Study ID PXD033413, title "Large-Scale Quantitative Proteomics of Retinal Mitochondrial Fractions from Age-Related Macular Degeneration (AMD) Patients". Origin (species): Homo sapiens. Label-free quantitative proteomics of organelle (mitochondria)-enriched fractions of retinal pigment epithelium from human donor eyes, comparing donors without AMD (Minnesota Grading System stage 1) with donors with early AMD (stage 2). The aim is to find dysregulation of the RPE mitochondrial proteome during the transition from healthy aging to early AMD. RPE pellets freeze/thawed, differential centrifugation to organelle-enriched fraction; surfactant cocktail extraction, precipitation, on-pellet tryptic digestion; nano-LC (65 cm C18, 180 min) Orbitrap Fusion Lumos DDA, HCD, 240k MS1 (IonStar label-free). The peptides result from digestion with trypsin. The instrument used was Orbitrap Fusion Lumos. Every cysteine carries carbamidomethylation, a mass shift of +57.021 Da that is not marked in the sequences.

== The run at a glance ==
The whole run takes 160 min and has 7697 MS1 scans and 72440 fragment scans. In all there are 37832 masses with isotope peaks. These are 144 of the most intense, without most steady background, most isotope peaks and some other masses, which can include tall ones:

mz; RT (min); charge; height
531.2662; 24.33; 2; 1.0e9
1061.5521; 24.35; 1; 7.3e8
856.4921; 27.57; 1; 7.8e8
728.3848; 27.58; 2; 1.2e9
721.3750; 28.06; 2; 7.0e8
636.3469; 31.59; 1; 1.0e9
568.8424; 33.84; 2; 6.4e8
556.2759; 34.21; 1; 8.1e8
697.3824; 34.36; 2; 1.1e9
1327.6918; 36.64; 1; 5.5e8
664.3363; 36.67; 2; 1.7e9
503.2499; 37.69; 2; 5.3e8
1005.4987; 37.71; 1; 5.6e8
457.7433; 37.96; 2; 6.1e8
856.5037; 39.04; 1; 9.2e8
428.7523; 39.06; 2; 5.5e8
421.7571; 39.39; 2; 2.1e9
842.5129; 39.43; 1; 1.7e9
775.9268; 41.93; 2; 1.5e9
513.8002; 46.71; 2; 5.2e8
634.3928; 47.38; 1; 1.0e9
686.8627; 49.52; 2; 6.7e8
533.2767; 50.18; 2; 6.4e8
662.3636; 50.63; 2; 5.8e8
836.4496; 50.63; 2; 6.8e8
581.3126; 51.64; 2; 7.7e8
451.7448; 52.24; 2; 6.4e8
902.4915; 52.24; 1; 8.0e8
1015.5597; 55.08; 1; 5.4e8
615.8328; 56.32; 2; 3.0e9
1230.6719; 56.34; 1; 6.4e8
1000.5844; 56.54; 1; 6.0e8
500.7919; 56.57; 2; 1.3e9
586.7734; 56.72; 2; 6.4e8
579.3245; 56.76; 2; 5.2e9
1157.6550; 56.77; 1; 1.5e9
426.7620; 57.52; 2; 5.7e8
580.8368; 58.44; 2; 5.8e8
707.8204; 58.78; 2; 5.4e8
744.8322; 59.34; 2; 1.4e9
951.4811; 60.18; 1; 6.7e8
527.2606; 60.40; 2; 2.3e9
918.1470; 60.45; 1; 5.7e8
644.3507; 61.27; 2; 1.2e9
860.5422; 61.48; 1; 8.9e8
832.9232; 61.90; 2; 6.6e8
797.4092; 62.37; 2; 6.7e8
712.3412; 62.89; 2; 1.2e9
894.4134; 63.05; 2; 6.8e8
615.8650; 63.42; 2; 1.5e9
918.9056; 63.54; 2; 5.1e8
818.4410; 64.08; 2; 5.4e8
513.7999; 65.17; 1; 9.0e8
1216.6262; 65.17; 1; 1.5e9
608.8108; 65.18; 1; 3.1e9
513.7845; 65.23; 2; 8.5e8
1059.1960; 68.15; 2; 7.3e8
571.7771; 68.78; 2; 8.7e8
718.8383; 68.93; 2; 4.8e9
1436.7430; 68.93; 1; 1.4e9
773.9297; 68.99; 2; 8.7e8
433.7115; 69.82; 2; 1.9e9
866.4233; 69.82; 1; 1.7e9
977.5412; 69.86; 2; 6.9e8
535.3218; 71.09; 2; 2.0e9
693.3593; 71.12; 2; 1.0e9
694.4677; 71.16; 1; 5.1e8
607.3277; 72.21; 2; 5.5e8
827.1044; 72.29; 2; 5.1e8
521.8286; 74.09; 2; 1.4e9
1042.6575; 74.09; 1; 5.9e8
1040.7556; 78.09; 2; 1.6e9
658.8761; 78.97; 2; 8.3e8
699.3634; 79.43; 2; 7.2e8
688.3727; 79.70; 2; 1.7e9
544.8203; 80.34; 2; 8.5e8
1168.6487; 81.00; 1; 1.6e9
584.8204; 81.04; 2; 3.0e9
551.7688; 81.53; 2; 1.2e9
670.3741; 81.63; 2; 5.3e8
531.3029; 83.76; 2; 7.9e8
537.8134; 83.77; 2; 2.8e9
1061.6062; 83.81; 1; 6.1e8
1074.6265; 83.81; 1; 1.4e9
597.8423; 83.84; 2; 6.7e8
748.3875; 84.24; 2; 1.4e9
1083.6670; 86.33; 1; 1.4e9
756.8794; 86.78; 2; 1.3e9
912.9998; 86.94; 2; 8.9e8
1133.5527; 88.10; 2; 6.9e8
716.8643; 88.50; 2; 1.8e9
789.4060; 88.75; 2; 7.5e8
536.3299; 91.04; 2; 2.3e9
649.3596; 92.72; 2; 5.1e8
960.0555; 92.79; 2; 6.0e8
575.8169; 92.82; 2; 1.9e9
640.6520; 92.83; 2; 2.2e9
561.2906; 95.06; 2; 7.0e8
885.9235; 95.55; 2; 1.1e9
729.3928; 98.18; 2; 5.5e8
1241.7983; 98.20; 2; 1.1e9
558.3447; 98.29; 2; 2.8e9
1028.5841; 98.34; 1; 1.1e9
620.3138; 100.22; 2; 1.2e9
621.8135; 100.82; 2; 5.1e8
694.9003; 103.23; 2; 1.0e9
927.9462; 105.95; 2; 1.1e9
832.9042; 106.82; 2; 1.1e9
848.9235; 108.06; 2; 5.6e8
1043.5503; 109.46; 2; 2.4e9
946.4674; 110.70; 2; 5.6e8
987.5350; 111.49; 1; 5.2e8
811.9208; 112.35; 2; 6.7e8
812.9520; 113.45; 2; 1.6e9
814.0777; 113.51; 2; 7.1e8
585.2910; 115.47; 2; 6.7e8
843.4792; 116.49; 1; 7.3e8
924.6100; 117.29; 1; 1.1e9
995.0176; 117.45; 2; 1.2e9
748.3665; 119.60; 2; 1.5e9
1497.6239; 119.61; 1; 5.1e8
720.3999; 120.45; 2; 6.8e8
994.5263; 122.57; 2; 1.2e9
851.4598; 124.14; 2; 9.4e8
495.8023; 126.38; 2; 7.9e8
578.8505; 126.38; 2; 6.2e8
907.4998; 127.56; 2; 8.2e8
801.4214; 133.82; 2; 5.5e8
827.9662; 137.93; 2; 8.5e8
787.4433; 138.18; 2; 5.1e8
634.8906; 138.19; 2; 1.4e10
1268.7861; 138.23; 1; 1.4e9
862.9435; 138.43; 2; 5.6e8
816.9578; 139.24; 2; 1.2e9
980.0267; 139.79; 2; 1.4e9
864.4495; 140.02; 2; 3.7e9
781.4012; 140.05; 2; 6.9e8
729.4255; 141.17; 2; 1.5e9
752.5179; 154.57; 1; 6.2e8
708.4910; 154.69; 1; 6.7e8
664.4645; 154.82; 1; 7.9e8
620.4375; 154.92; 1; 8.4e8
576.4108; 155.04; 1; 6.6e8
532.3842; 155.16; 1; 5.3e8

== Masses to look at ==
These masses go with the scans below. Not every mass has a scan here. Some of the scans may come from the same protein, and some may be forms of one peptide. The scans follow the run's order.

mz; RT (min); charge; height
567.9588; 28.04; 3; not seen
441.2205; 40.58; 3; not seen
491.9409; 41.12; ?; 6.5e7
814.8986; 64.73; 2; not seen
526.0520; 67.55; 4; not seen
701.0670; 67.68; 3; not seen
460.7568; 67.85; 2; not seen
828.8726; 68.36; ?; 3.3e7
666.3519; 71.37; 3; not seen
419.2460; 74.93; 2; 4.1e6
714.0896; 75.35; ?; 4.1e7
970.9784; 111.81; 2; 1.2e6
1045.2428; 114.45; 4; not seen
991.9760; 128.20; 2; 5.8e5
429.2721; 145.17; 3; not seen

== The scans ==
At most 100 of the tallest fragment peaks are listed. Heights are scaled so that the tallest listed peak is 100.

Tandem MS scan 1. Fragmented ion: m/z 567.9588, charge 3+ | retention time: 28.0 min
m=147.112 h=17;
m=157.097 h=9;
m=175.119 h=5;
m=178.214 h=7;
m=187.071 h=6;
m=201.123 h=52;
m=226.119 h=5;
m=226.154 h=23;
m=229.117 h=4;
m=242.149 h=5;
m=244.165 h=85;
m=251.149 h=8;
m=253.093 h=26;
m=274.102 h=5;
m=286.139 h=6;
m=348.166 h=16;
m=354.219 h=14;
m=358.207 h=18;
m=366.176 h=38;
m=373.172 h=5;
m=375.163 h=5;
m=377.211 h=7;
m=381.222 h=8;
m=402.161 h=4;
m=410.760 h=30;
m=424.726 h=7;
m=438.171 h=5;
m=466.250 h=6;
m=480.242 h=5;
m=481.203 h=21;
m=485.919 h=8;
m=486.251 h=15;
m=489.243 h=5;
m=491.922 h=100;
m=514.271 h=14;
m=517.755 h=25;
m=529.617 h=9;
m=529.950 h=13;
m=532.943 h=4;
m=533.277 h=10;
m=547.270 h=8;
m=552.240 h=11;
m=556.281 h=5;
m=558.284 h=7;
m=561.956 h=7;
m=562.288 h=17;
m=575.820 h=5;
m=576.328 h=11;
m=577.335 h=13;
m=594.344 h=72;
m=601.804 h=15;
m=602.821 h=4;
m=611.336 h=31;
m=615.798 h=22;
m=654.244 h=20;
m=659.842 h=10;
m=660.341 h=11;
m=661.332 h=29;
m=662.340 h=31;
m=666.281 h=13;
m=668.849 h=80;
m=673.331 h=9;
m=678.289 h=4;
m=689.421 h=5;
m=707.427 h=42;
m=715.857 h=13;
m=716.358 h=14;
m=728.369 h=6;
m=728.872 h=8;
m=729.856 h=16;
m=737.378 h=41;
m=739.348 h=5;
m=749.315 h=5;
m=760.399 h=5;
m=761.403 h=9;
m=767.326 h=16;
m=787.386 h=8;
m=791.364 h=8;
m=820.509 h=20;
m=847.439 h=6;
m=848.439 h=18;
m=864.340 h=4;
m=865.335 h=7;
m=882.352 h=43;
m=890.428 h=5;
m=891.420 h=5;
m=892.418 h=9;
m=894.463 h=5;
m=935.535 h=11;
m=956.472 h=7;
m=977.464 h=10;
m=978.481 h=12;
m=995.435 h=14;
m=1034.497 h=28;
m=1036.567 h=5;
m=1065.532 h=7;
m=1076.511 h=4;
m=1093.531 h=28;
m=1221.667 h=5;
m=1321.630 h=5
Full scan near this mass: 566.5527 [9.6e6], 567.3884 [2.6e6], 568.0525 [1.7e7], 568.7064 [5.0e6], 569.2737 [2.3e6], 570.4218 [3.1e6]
Assigned peaks: [(147.112, "y1+ +K"), (244.165, "y2+ +P"), (381.222, "y3+ +H"), (594.344, "y5+ +GR"), (707.427, "y6+ +I"), (354.219, "y6++"), (820.509, "y7+ +L"), (410.760, "y7++"), (935.535, "y8+ +D"), (575.820, "y10++ +NT"), (1221.667, "y11+ +A"), (611.336, "y11++"), (668.849, "y12++ +D"), (737.378, "y13++ +H"), (491.922, "y13+++"), (529.617, "y14+++ +L"), (229.117, "b2+ +DL"), (366.176, "b3+ +H"), (481.203, "b4+ +D"), (552.240, "b5+ +A"), (666.281, "b6+ +N"), (767.326, "b7+ +T"), (882.352, "b8+ +D"), (995.435, "b9+ +L"), (1321.630, "b12+ +IGR"), (661.332, "b12++"), (729.856, "b13++ +H"), (226.154, "y2-H2O+"), (602.821, "y11-NH3++"), (659.842, "y12-H2O++"), (660.341, "y12-NH3++"), (728.369, "y13-H2O++"), (728.872, "y13-NH3++"), (348.166, "b3-H2O+"), (749.315, "b7-H2O+"), (375.163, "b7-H2O++"), (864.340, "b8-H2O+"), (865.335, "b8-NH3+"), (201.123, "a2+"), (561.956, "precursor-H2O+++"), (562.288, "precursor-NH3+++"), (187.071, "DA internal"), (251.149, "LH internal"), (253.093, "HD internal"), (402.161, "DANT internal"), (438.171, "HDAN internal"), (529.950, "y14+++ iso1")]
Possible identities:
* DLHDANTDLIGRHPK: 99%
Further peaks fit a co-eluting peptide: VGESVFHTTR [z=2] - b2+ 157.097, y1+ 175.119, b3+ 286.139, b4+ 373.172, y3+ 377.211, y4+ 514.271, y7+ 847.439

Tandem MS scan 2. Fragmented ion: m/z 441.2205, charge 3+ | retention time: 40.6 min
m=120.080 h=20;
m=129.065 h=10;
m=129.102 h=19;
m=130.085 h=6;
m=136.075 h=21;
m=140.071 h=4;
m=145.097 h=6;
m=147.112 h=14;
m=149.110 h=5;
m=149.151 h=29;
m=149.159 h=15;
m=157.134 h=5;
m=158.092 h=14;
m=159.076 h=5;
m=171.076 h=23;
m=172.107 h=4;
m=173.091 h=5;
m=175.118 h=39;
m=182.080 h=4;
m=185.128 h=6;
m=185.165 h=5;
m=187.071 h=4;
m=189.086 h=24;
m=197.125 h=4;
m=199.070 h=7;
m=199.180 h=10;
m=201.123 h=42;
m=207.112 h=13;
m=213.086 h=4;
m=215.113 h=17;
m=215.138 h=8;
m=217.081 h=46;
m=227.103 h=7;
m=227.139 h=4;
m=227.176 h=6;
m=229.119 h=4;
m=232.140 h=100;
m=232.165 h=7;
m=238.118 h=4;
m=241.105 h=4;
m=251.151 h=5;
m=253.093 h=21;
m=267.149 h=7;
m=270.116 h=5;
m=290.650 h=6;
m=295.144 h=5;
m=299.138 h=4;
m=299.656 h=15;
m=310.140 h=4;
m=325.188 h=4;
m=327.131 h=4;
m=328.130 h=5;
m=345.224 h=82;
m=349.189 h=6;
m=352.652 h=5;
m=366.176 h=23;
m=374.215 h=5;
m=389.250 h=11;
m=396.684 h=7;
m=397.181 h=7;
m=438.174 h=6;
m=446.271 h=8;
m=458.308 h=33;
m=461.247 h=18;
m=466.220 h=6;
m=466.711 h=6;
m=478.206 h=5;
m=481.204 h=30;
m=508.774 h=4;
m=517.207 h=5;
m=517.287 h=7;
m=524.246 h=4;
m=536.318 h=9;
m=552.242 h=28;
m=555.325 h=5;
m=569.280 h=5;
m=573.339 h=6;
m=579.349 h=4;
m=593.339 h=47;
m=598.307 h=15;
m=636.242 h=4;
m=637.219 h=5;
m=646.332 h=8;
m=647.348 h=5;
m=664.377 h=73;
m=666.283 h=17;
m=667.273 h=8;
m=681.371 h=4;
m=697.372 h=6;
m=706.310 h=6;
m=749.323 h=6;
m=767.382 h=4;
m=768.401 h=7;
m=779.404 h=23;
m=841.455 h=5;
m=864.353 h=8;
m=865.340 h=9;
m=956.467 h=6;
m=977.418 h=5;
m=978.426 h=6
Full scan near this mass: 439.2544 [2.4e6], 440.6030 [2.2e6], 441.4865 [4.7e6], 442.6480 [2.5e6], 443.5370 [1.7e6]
Assigned peaks: [(175.118, "y1+ +R"), (232.140, "y2+ +G"), (345.224, "y3+ +I"), (458.308, "y4+ +L"), (573.339, "y5+ +D"), (841.455, "y8+ +ANT[Dehydrated]"), (956.467, "y9+ +D"), (229.119, "b2+ +DL"), (366.176, "b3+ +H"), (481.204, "b4+ +D"), (241.105, "b4++"), (552.242, "b5+ +A"), (666.283, "b6+ +N"), (749.323, "b7+ +T[Dehydrated]"), (864.353, "b8+ +D"), (977.418, "b9+ +L"), (158.092, "y1-NH3+"), (215.113, "y2-NH3+"), (555.325, "y5-H2O+"), (201.123, "a2+"), (524.246, "a5+"), (438.174, "HDAN internal")]
Possible identities:
* DLHDANT[Dehydrated]DLIGR: 50%
* DLHDANTD[Dehydrated]LIGR: 40%

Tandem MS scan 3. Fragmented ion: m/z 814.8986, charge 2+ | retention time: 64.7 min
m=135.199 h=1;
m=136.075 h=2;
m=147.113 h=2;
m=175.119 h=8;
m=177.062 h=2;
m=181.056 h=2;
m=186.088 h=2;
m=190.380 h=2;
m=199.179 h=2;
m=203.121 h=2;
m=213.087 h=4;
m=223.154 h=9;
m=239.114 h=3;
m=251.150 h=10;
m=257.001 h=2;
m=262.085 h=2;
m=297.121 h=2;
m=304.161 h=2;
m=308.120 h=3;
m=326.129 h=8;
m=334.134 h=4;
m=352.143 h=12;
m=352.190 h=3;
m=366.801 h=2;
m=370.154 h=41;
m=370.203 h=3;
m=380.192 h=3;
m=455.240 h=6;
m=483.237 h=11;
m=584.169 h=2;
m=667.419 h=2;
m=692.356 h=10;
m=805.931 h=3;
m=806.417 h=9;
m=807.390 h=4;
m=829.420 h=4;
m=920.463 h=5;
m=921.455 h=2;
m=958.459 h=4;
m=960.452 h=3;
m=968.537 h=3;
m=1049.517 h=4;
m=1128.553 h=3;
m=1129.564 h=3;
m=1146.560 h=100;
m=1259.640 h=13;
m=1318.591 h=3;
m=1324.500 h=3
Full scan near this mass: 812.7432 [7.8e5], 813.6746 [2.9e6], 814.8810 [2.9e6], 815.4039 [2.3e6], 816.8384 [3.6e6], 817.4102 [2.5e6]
Assigned peaks: [(175.119, "y1+ +R"), (304.161, "y2+ +E"), (692.356, "y6+"), (807.390, "y7+ +D"), (920.463, "y8+ +L"), (1049.517, "y9+ +E"), (1146.560, "y10+ +P"), (1259.640, "y11+ +L"), (370.154, "b3+ +MTH"), (483.237, "b4+ +L"), (1128.553, "y10-H2O+"), (352.143, "b3-H2O+"), (455.240, "a4+"), (223.154, "HL-CO internal"), (239.114, "TH internal"), (251.150, "HL internal"), (1129.564, "y10-H2O+ iso1")]
Possible identities:
* MTHLPELDTLSSER: 99%

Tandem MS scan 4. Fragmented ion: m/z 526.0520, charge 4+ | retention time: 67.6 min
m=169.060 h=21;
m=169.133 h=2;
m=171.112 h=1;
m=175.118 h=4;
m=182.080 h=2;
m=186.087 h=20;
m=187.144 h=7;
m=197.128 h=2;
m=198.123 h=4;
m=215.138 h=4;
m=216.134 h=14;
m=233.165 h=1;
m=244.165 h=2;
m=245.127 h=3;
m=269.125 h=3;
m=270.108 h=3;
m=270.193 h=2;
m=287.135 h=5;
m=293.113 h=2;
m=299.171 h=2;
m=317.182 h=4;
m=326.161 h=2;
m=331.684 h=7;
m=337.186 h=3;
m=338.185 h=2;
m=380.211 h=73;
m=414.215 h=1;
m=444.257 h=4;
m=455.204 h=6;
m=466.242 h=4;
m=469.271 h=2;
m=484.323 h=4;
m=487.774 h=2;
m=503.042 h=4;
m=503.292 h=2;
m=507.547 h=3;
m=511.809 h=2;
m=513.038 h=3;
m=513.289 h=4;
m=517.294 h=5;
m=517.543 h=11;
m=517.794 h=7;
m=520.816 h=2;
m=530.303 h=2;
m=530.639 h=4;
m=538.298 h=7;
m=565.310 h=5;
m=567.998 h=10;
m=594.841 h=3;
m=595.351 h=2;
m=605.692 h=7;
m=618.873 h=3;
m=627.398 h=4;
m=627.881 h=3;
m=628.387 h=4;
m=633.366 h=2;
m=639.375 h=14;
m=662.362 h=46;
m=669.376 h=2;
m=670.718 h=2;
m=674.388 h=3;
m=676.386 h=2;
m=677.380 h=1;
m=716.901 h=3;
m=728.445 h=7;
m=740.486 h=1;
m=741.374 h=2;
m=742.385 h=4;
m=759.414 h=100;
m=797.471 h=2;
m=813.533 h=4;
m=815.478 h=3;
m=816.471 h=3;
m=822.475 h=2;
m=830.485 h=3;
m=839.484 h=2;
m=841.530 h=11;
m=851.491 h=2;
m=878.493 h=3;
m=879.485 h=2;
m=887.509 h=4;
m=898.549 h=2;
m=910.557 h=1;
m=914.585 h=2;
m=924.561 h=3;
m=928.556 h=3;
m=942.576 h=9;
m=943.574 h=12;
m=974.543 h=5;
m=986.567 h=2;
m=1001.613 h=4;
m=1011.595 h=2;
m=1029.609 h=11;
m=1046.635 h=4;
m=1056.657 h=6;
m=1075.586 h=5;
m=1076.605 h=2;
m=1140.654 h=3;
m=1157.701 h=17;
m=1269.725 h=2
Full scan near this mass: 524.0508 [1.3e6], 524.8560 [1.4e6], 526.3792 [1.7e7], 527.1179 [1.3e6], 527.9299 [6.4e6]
Assigned peaks: [(175.118, "y1+ +R"), (338.185, "y2+ +Y"), (466.242, "y3+ +Q"), (565.310, "y4+ +V"), (662.362, "y5+ +P"), (331.684, "y5++"), (759.414, "y6+ +P"), (380.211, "y6++"), (887.509, "y7+ +K"), (444.257, "y7++"), (974.543, "y8+ +S"), (487.774, "y8++"), (1075.586, "y9+ +T"), (538.298, "y9++"), (594.841, "y10++ +I"), (716.901, "y12++ +PF"), (530.303, "y13+++ +R"), (851.491, "y14++ +L"), (567.998, "y14+++"), (605.692, "y15+++ +L"), (639.375, "y16+++ +T"), (186.087, "b2+ +GQ"), (287.135, "b3+ +T"), (742.385, "y6-NH3+"), (169.060, "b2-NH3+"), (269.125, "b3-H2O+"), (270.108, "b3-NH3+"), (169.133, "PV-CO internal"), (187.144, "TL-CO internal"), (197.128, "PV internal"), (198.123, "SK-H2O internal"), (215.138, "TL internal"), (216.134, "SK internal"), (245.127, "PF internal"), (270.193, "LR internal"), (299.171, "TSK-H2O internal"), (317.182, "TSK internal"), (484.323, "TLLR internal"), (674.388, "PFITSK internal"), (530.639, "y13+++ iso1")]
Possible identities:
* GQTLLRPFITSKPPVQYR: 99%

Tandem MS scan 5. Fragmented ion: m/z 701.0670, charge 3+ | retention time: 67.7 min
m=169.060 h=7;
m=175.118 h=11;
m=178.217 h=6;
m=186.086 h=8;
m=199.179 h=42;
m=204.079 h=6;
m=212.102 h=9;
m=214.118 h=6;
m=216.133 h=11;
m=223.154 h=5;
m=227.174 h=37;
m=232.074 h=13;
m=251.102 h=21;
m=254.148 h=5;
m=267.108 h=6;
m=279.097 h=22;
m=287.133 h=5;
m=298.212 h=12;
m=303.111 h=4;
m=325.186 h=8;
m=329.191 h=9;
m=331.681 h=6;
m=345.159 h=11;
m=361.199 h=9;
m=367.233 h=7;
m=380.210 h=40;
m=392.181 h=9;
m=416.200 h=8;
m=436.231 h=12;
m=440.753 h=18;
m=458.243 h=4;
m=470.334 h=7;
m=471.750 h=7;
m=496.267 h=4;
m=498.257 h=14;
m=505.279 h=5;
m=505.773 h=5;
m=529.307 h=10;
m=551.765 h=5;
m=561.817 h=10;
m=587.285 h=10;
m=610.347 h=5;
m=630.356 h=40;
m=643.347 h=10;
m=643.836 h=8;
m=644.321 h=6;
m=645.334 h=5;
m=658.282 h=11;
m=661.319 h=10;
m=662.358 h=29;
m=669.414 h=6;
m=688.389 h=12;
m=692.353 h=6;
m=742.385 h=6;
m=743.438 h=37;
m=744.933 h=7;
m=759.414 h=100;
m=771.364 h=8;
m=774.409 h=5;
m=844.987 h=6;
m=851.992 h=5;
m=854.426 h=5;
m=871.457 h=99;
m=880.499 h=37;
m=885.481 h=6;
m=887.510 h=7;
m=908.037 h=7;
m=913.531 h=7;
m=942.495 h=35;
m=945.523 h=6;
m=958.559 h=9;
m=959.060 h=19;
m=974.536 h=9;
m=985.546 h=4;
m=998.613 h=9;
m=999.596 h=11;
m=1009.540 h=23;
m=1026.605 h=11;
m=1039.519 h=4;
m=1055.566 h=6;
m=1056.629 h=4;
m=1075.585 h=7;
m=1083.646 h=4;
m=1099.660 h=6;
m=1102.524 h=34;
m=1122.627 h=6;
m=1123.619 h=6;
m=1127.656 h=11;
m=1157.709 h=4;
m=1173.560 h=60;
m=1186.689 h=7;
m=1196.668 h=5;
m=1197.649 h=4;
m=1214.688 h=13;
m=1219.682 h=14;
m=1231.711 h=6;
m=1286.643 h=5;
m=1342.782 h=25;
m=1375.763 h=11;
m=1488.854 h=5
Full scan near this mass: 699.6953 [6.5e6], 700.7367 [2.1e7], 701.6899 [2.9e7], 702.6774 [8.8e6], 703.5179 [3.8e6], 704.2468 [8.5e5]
Same neutral mass as scan 4, in a different charge state and at about the same time. Recurring here: scan 4's y1+, y5+, y5++, y6+, y6++, y7+, y8+ and y9+.
Assigned peaks: [(175.118, "y1+ +R"), (662.358, "y5+"), (331.681, "y5++"), (759.414, "y6+ +P"), (380.210, "y6++"), (887.510, "y7+ +K"), (974.536, "y8+ +S"), (1075.585, "y9+ +T"), (908.037, "y15++"), (958.559, "y16++ +T"), (186.086, "b2+ +GQ"), (287.133, "b3+ +T"), (669.414, "b6+ +LLR"), (913.531, "b8+ +PF"), (1026.605, "b9+ +I"), (1127.656, "b10+ +T"), (1214.688, "b11+ +S"), (1342.782, "b12+ +K"), (645.334, "y5-NH3+"), (742.385, "y6-NH3+"), (169.060, "b2-NH3+"), (1196.668, "b11-H2O+"), (1197.649, "b11-NH3+"), (998.613, "a9+"), (1099.660, "a10+"), (1186.689, "a11+"), (325.186, "PVQ internal"), (959.060, "y16++ iso1")]
Possible identities:
* GQTLLRPFITSKPPVQYR: 99%
Further peaks fit a co-eluting peptide: ILACAPLYHWR [z=2] - b2+ 227.174, b3+ 298.212, y2+ 361.199, b4+ 458.243, y3+ 498.257, y4+ 661.319, y6+ 871.457, y7+ 942.495, y8+ 1102.524, y9+ 1173.560, y10+ 1286.643

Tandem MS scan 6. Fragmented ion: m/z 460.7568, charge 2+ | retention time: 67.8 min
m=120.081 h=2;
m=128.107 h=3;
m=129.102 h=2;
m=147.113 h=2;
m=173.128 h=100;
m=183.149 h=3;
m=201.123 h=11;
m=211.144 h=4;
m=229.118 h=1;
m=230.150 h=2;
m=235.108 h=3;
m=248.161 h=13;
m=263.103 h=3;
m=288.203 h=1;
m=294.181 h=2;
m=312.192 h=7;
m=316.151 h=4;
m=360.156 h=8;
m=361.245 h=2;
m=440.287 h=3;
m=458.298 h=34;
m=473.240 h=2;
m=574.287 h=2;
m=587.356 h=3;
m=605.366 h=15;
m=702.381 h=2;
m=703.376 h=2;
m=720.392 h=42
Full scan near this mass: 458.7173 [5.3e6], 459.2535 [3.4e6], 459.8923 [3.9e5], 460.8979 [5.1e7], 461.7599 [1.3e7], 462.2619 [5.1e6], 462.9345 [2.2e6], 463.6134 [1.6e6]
Assigned peaks: [(147.113, "y1+ +K"), (248.161, "y2+ +T"), (361.245, "y3+ +L"), (458.298, "y4+ +P"), (605.366, "y5+ +F"), (720.392, "y6+ +D"), (201.123, "b2+ +SI"), (316.151, "b3+ +D"), (129.102, "y1-H2O+"), (230.150, "y2-H2O+"), (440.287, "y4-H2O+"), (587.356, "y5-H2O+"), (294.181, "y5-H2O++"), (702.381, "y6-H2O+"), (173.128, "a2+"), (183.149, "PL-CO internal"), (211.144, "PL internal"), (229.118, "ID internal"), (235.108, "DF-CO internal"), (263.103, "DF internal"), (312.192, "PLT internal"), (360.156, "DFP internal"), (473.240, "IDFP internal"), (120.081, "imm(F)")]
Possible identities:
* SIDFPLTK: 99%

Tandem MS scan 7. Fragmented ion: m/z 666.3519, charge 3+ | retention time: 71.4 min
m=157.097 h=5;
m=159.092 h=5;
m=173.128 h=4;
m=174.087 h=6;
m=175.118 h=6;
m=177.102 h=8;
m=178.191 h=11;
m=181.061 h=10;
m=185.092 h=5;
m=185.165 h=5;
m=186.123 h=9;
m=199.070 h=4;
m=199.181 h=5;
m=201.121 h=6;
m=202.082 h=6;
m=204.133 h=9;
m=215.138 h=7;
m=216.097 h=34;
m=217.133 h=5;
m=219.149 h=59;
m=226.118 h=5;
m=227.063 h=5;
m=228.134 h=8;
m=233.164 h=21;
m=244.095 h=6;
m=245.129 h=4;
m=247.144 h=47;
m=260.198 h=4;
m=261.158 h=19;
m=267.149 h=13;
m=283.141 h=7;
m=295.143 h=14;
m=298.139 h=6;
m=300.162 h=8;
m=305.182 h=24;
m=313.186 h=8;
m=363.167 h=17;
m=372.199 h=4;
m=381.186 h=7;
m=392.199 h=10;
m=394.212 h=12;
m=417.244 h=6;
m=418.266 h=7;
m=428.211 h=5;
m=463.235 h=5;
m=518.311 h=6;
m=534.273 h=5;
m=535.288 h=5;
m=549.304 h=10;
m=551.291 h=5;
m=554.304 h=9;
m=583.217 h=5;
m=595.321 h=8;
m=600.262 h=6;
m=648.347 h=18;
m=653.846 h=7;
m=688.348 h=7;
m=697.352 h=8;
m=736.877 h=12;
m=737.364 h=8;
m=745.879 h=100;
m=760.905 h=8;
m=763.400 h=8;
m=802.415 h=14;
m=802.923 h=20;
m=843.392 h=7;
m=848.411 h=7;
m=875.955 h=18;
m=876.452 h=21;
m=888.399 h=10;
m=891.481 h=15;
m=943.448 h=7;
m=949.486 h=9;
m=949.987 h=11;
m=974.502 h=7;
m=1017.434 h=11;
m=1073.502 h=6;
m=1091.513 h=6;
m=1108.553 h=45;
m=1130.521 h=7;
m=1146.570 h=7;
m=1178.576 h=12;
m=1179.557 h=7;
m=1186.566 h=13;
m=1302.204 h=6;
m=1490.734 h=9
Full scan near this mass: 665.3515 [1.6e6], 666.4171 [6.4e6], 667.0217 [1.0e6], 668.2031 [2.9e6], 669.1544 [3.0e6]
Assigned peaks: [(204.133, "y2+ +GK"), (305.182, "y3+ +T"), (418.266, "y4+ +I"), (549.304, "y5+ +M"), (763.400, "y7+ +DV"), (1178.576, "y11+"), (697.352, "y13++ +SK"), (1490.734, "y14+ +P"), (745.879, "y14++"), (802.415, "y15++ +L"), (875.955, "y16++ +F"), (949.486, "y17++ +F"), (247.144, "b2+ +VF"), (394.212, "b3+ +F"), (186.123, "y2-H2O+"), (201.121, "y4-NH3++"), (688.348, "y13-H2O++"), (736.877, "y14-H2O++"), (737.364, "y14-NH3++"), (974.502, "b9-NH3+"), (219.149, "a2+"), (157.097, "PS-CO internal"), (185.092, "PS internal"), (215.138, "IT internal"), (233.164, "FL-CO internal"), (261.158, "FL internal"), (267.149, "FF-CO internal"), (295.143, "FF internal"), (313.186, "PSK internal"), (428.211, "PSKD internal"), (600.262, "PSKDGD internal"), (802.923, "y15++ iso1"), (876.452, "y16++ iso1"), (949.987, "y17++ iso1")]
Possible identities:
* VFFLPSKDGDKDVMITGK: 99%

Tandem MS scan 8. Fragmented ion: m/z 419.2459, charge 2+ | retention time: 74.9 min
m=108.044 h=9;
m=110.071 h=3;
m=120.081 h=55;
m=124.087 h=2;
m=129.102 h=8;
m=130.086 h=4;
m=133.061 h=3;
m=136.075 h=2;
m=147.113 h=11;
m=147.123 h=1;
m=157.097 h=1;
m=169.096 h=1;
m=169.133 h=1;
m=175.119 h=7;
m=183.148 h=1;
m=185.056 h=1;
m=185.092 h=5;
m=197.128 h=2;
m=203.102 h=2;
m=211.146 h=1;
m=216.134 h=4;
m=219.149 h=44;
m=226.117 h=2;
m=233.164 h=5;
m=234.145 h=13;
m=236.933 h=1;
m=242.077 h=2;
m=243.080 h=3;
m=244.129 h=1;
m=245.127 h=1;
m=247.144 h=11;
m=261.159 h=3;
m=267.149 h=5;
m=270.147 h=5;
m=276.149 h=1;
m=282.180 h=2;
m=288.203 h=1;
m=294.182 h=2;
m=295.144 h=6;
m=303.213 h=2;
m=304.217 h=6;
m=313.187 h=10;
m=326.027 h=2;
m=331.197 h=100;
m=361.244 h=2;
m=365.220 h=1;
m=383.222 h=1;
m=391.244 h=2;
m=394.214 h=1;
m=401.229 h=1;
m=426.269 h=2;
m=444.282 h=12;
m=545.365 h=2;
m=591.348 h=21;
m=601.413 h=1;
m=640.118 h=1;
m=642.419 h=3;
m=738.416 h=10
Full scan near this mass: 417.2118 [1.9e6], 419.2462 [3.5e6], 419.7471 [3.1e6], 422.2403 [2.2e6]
Assigned peaks: [(147.113, "y1+ +K"), (234.145, "y2+ +S"), (331.197, "y3+ +P"), (444.282, "y4+ +L"), (591.348, "y5+ +F"), (738.416, "y6+ +F"), (247.144, "b2+ +VF"), (394.214, "b3+ +F"), (129.102, "y1-H2O+"), (130.086, "y1-NH3+"), (216.134, "y2-H2O+"), (313.187, "y3-H2O+"), (426.269, "y4-H2O+"), (219.149, "a2+"), (157.097, "PS-CO internal"), (183.148, "LP-CO internal"), (185.092, "PS internal"), (211.146, "LP internal"), (233.164, "FL-CO internal"), (261.159, "FL internal"), (267.149, "FF-CO internal"), (295.144, "FF internal"), (120.081, "imm(F)")]
Possible identities:
* VFFLPSK: 99%

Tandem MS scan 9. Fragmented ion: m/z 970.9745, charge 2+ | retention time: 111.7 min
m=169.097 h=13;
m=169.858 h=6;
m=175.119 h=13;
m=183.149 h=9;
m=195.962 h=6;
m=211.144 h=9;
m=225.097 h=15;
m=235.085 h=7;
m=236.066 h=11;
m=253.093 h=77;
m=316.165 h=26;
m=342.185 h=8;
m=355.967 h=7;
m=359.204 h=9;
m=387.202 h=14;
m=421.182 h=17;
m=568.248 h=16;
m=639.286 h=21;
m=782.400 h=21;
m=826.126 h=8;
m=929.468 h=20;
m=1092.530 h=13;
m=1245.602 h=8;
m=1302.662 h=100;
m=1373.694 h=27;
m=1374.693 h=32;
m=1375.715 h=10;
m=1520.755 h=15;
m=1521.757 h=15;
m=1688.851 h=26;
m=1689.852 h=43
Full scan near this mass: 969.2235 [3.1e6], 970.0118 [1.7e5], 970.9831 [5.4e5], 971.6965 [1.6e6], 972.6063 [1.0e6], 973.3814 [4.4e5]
Assigned peaks: [(175.119, "y1+ +R"), (782.400, "y6+"), (929.468, "y7+ +F"), (1092.530, "y8+ +Y"), (1302.662, "y10+ +PL"), (1373.694, "y11+ +A"), (1520.755, "y12+ +F"), (1688.851, "y14+ +PA"), (253.093, "b2+ +DH"), (421.182, "b4+ +PA"), (568.248, "b5+ +F"), (639.286, "b6+ +A"), (235.085, "b2-H2O+"), (225.097, "a2+"), (169.097, "PA internal"), (183.149, "PL-CO internal"), (211.144, "PL internal"), (316.165, "PAF internal"), (387.202, "PAFA internal"), (1374.693, "y11+ iso1"), (1521.757, "y12+ iso1"), (1689.852, "y14+ iso1")]
Possible identities:
* DHPAFAPLYFPMELHR: 99%

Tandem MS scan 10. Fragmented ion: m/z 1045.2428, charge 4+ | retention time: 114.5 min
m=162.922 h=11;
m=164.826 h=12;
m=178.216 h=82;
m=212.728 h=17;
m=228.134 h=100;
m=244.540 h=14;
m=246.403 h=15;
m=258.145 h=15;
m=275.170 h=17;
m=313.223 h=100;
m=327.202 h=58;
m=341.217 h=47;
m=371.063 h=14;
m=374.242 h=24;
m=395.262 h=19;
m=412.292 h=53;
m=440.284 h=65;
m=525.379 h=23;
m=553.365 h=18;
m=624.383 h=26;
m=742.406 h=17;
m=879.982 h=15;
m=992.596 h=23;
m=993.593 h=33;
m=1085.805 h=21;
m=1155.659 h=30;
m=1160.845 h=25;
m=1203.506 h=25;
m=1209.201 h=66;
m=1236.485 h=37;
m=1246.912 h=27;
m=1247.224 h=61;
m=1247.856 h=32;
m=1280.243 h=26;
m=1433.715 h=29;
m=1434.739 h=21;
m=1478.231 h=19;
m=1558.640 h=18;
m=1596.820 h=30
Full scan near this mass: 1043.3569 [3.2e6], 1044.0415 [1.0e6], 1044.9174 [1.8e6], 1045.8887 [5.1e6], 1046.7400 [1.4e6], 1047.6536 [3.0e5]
Assigned peaks: [(275.170, "y2+ +QK"), (374.242, "y3+ +V"), (624.383, "y5+ +HL"), (992.596, "y9+"), (1155.659, "y10+ +Y"), (1433.715, "y12+ +YD"), (1596.820, "y13+ +Y"), (1209.201, "y30+++"), (1246.912, "y31+++ +L"), (228.134, "b3+ +LGG"), (341.217, "b4+ +I"), (440.284, "b5+ +V"), (553.365, "b6+ +L"), (258.145, "y2-NH3+"), (313.223, "a4+"), (412.292, "a5+"), (525.379, "a6+"), (327.202, "GGIV internal")]
Possible identities:
* LGGIVLPNDGQCHLENNMYTMSHYYDYPSIAHLVQK: 90%

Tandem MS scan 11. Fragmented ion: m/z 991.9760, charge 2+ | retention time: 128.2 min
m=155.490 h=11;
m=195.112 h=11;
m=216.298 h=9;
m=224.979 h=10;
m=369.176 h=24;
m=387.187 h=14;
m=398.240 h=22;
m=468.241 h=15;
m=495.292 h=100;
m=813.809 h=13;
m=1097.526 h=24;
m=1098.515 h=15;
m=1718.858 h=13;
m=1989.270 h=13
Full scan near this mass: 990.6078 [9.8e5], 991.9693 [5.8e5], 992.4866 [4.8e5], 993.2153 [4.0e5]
Assigned peaks: [(398.240, "y4+"), (495.292, "y5+ +P"), (1097.526, "y11+"), (387.187, "b4+"), (369.176, "b4-H2O+"), (468.241, "b5-H2O+"), (195.112, "PP internal")]
Possible identities:
* DGITVVDWPFDDGAPPPGK: 60%

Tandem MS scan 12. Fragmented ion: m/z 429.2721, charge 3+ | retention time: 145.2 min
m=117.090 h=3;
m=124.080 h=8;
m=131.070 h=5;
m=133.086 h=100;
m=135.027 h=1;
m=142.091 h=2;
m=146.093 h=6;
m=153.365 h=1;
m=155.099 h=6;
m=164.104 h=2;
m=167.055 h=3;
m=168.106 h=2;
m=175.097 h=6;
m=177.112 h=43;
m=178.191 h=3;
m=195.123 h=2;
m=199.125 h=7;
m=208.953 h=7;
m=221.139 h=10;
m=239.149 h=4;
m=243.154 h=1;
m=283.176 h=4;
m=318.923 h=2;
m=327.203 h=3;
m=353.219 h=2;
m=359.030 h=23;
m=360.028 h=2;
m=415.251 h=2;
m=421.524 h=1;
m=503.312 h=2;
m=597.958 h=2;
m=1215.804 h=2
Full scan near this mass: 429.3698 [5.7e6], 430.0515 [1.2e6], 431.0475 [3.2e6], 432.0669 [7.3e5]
Assigned peaks: [(327.203, "b4+")]
Possible identities:
* AAALFIAKVKPVG selected as M+1: 45%

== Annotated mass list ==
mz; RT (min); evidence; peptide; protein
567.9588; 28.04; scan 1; DLHDANTDLIGRHPK; SLC16A1
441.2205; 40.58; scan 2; DLHDANT[Dehydrated]DLIGR (site uncertain); SLC16A1
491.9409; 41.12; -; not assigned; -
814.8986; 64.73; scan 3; MTHLPELDTLSSER; SEC24B
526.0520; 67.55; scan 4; GQTLLRPFITSKPPVQYR; ABHD3
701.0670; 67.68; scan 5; GQTLLRPFITSKPPVQYR; ABHD3
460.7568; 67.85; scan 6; SIDFPLTK; ZMPSTE24
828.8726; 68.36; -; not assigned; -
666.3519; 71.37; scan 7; VFFLPSKDGDKDVMITGK; PLXNB2
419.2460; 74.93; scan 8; VFFLPSK; PLXNB2
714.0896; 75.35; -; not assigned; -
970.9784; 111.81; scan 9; DHPAFAPLYFPMELHR; HMOX2
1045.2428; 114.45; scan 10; LGGIVLPNDGQCHLENNMYTMSHYYDYPSIAHLVQK; ITGB1
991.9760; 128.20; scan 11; DGITVVDWPFDDGAPPPGK (uncertain); PTP4A3, if the peptide is right
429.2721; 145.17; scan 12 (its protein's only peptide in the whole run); AAALFIAKVKPVG selected as M+1 (only a guess); TPGS1, if the peptide is right (rests on one peptide)

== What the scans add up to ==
- Scans 1 and 2: 2 peptides of Monocarboxylate transporter 1 (SLC16A1, P53985). These scans cover residues 225-239 of its 500 residues.
- Scans 7 and 8: 2 peptides of Plexin-B2 (PLXNB2, O15031). These scans cover residues 1284-1301 of its 1838 residues.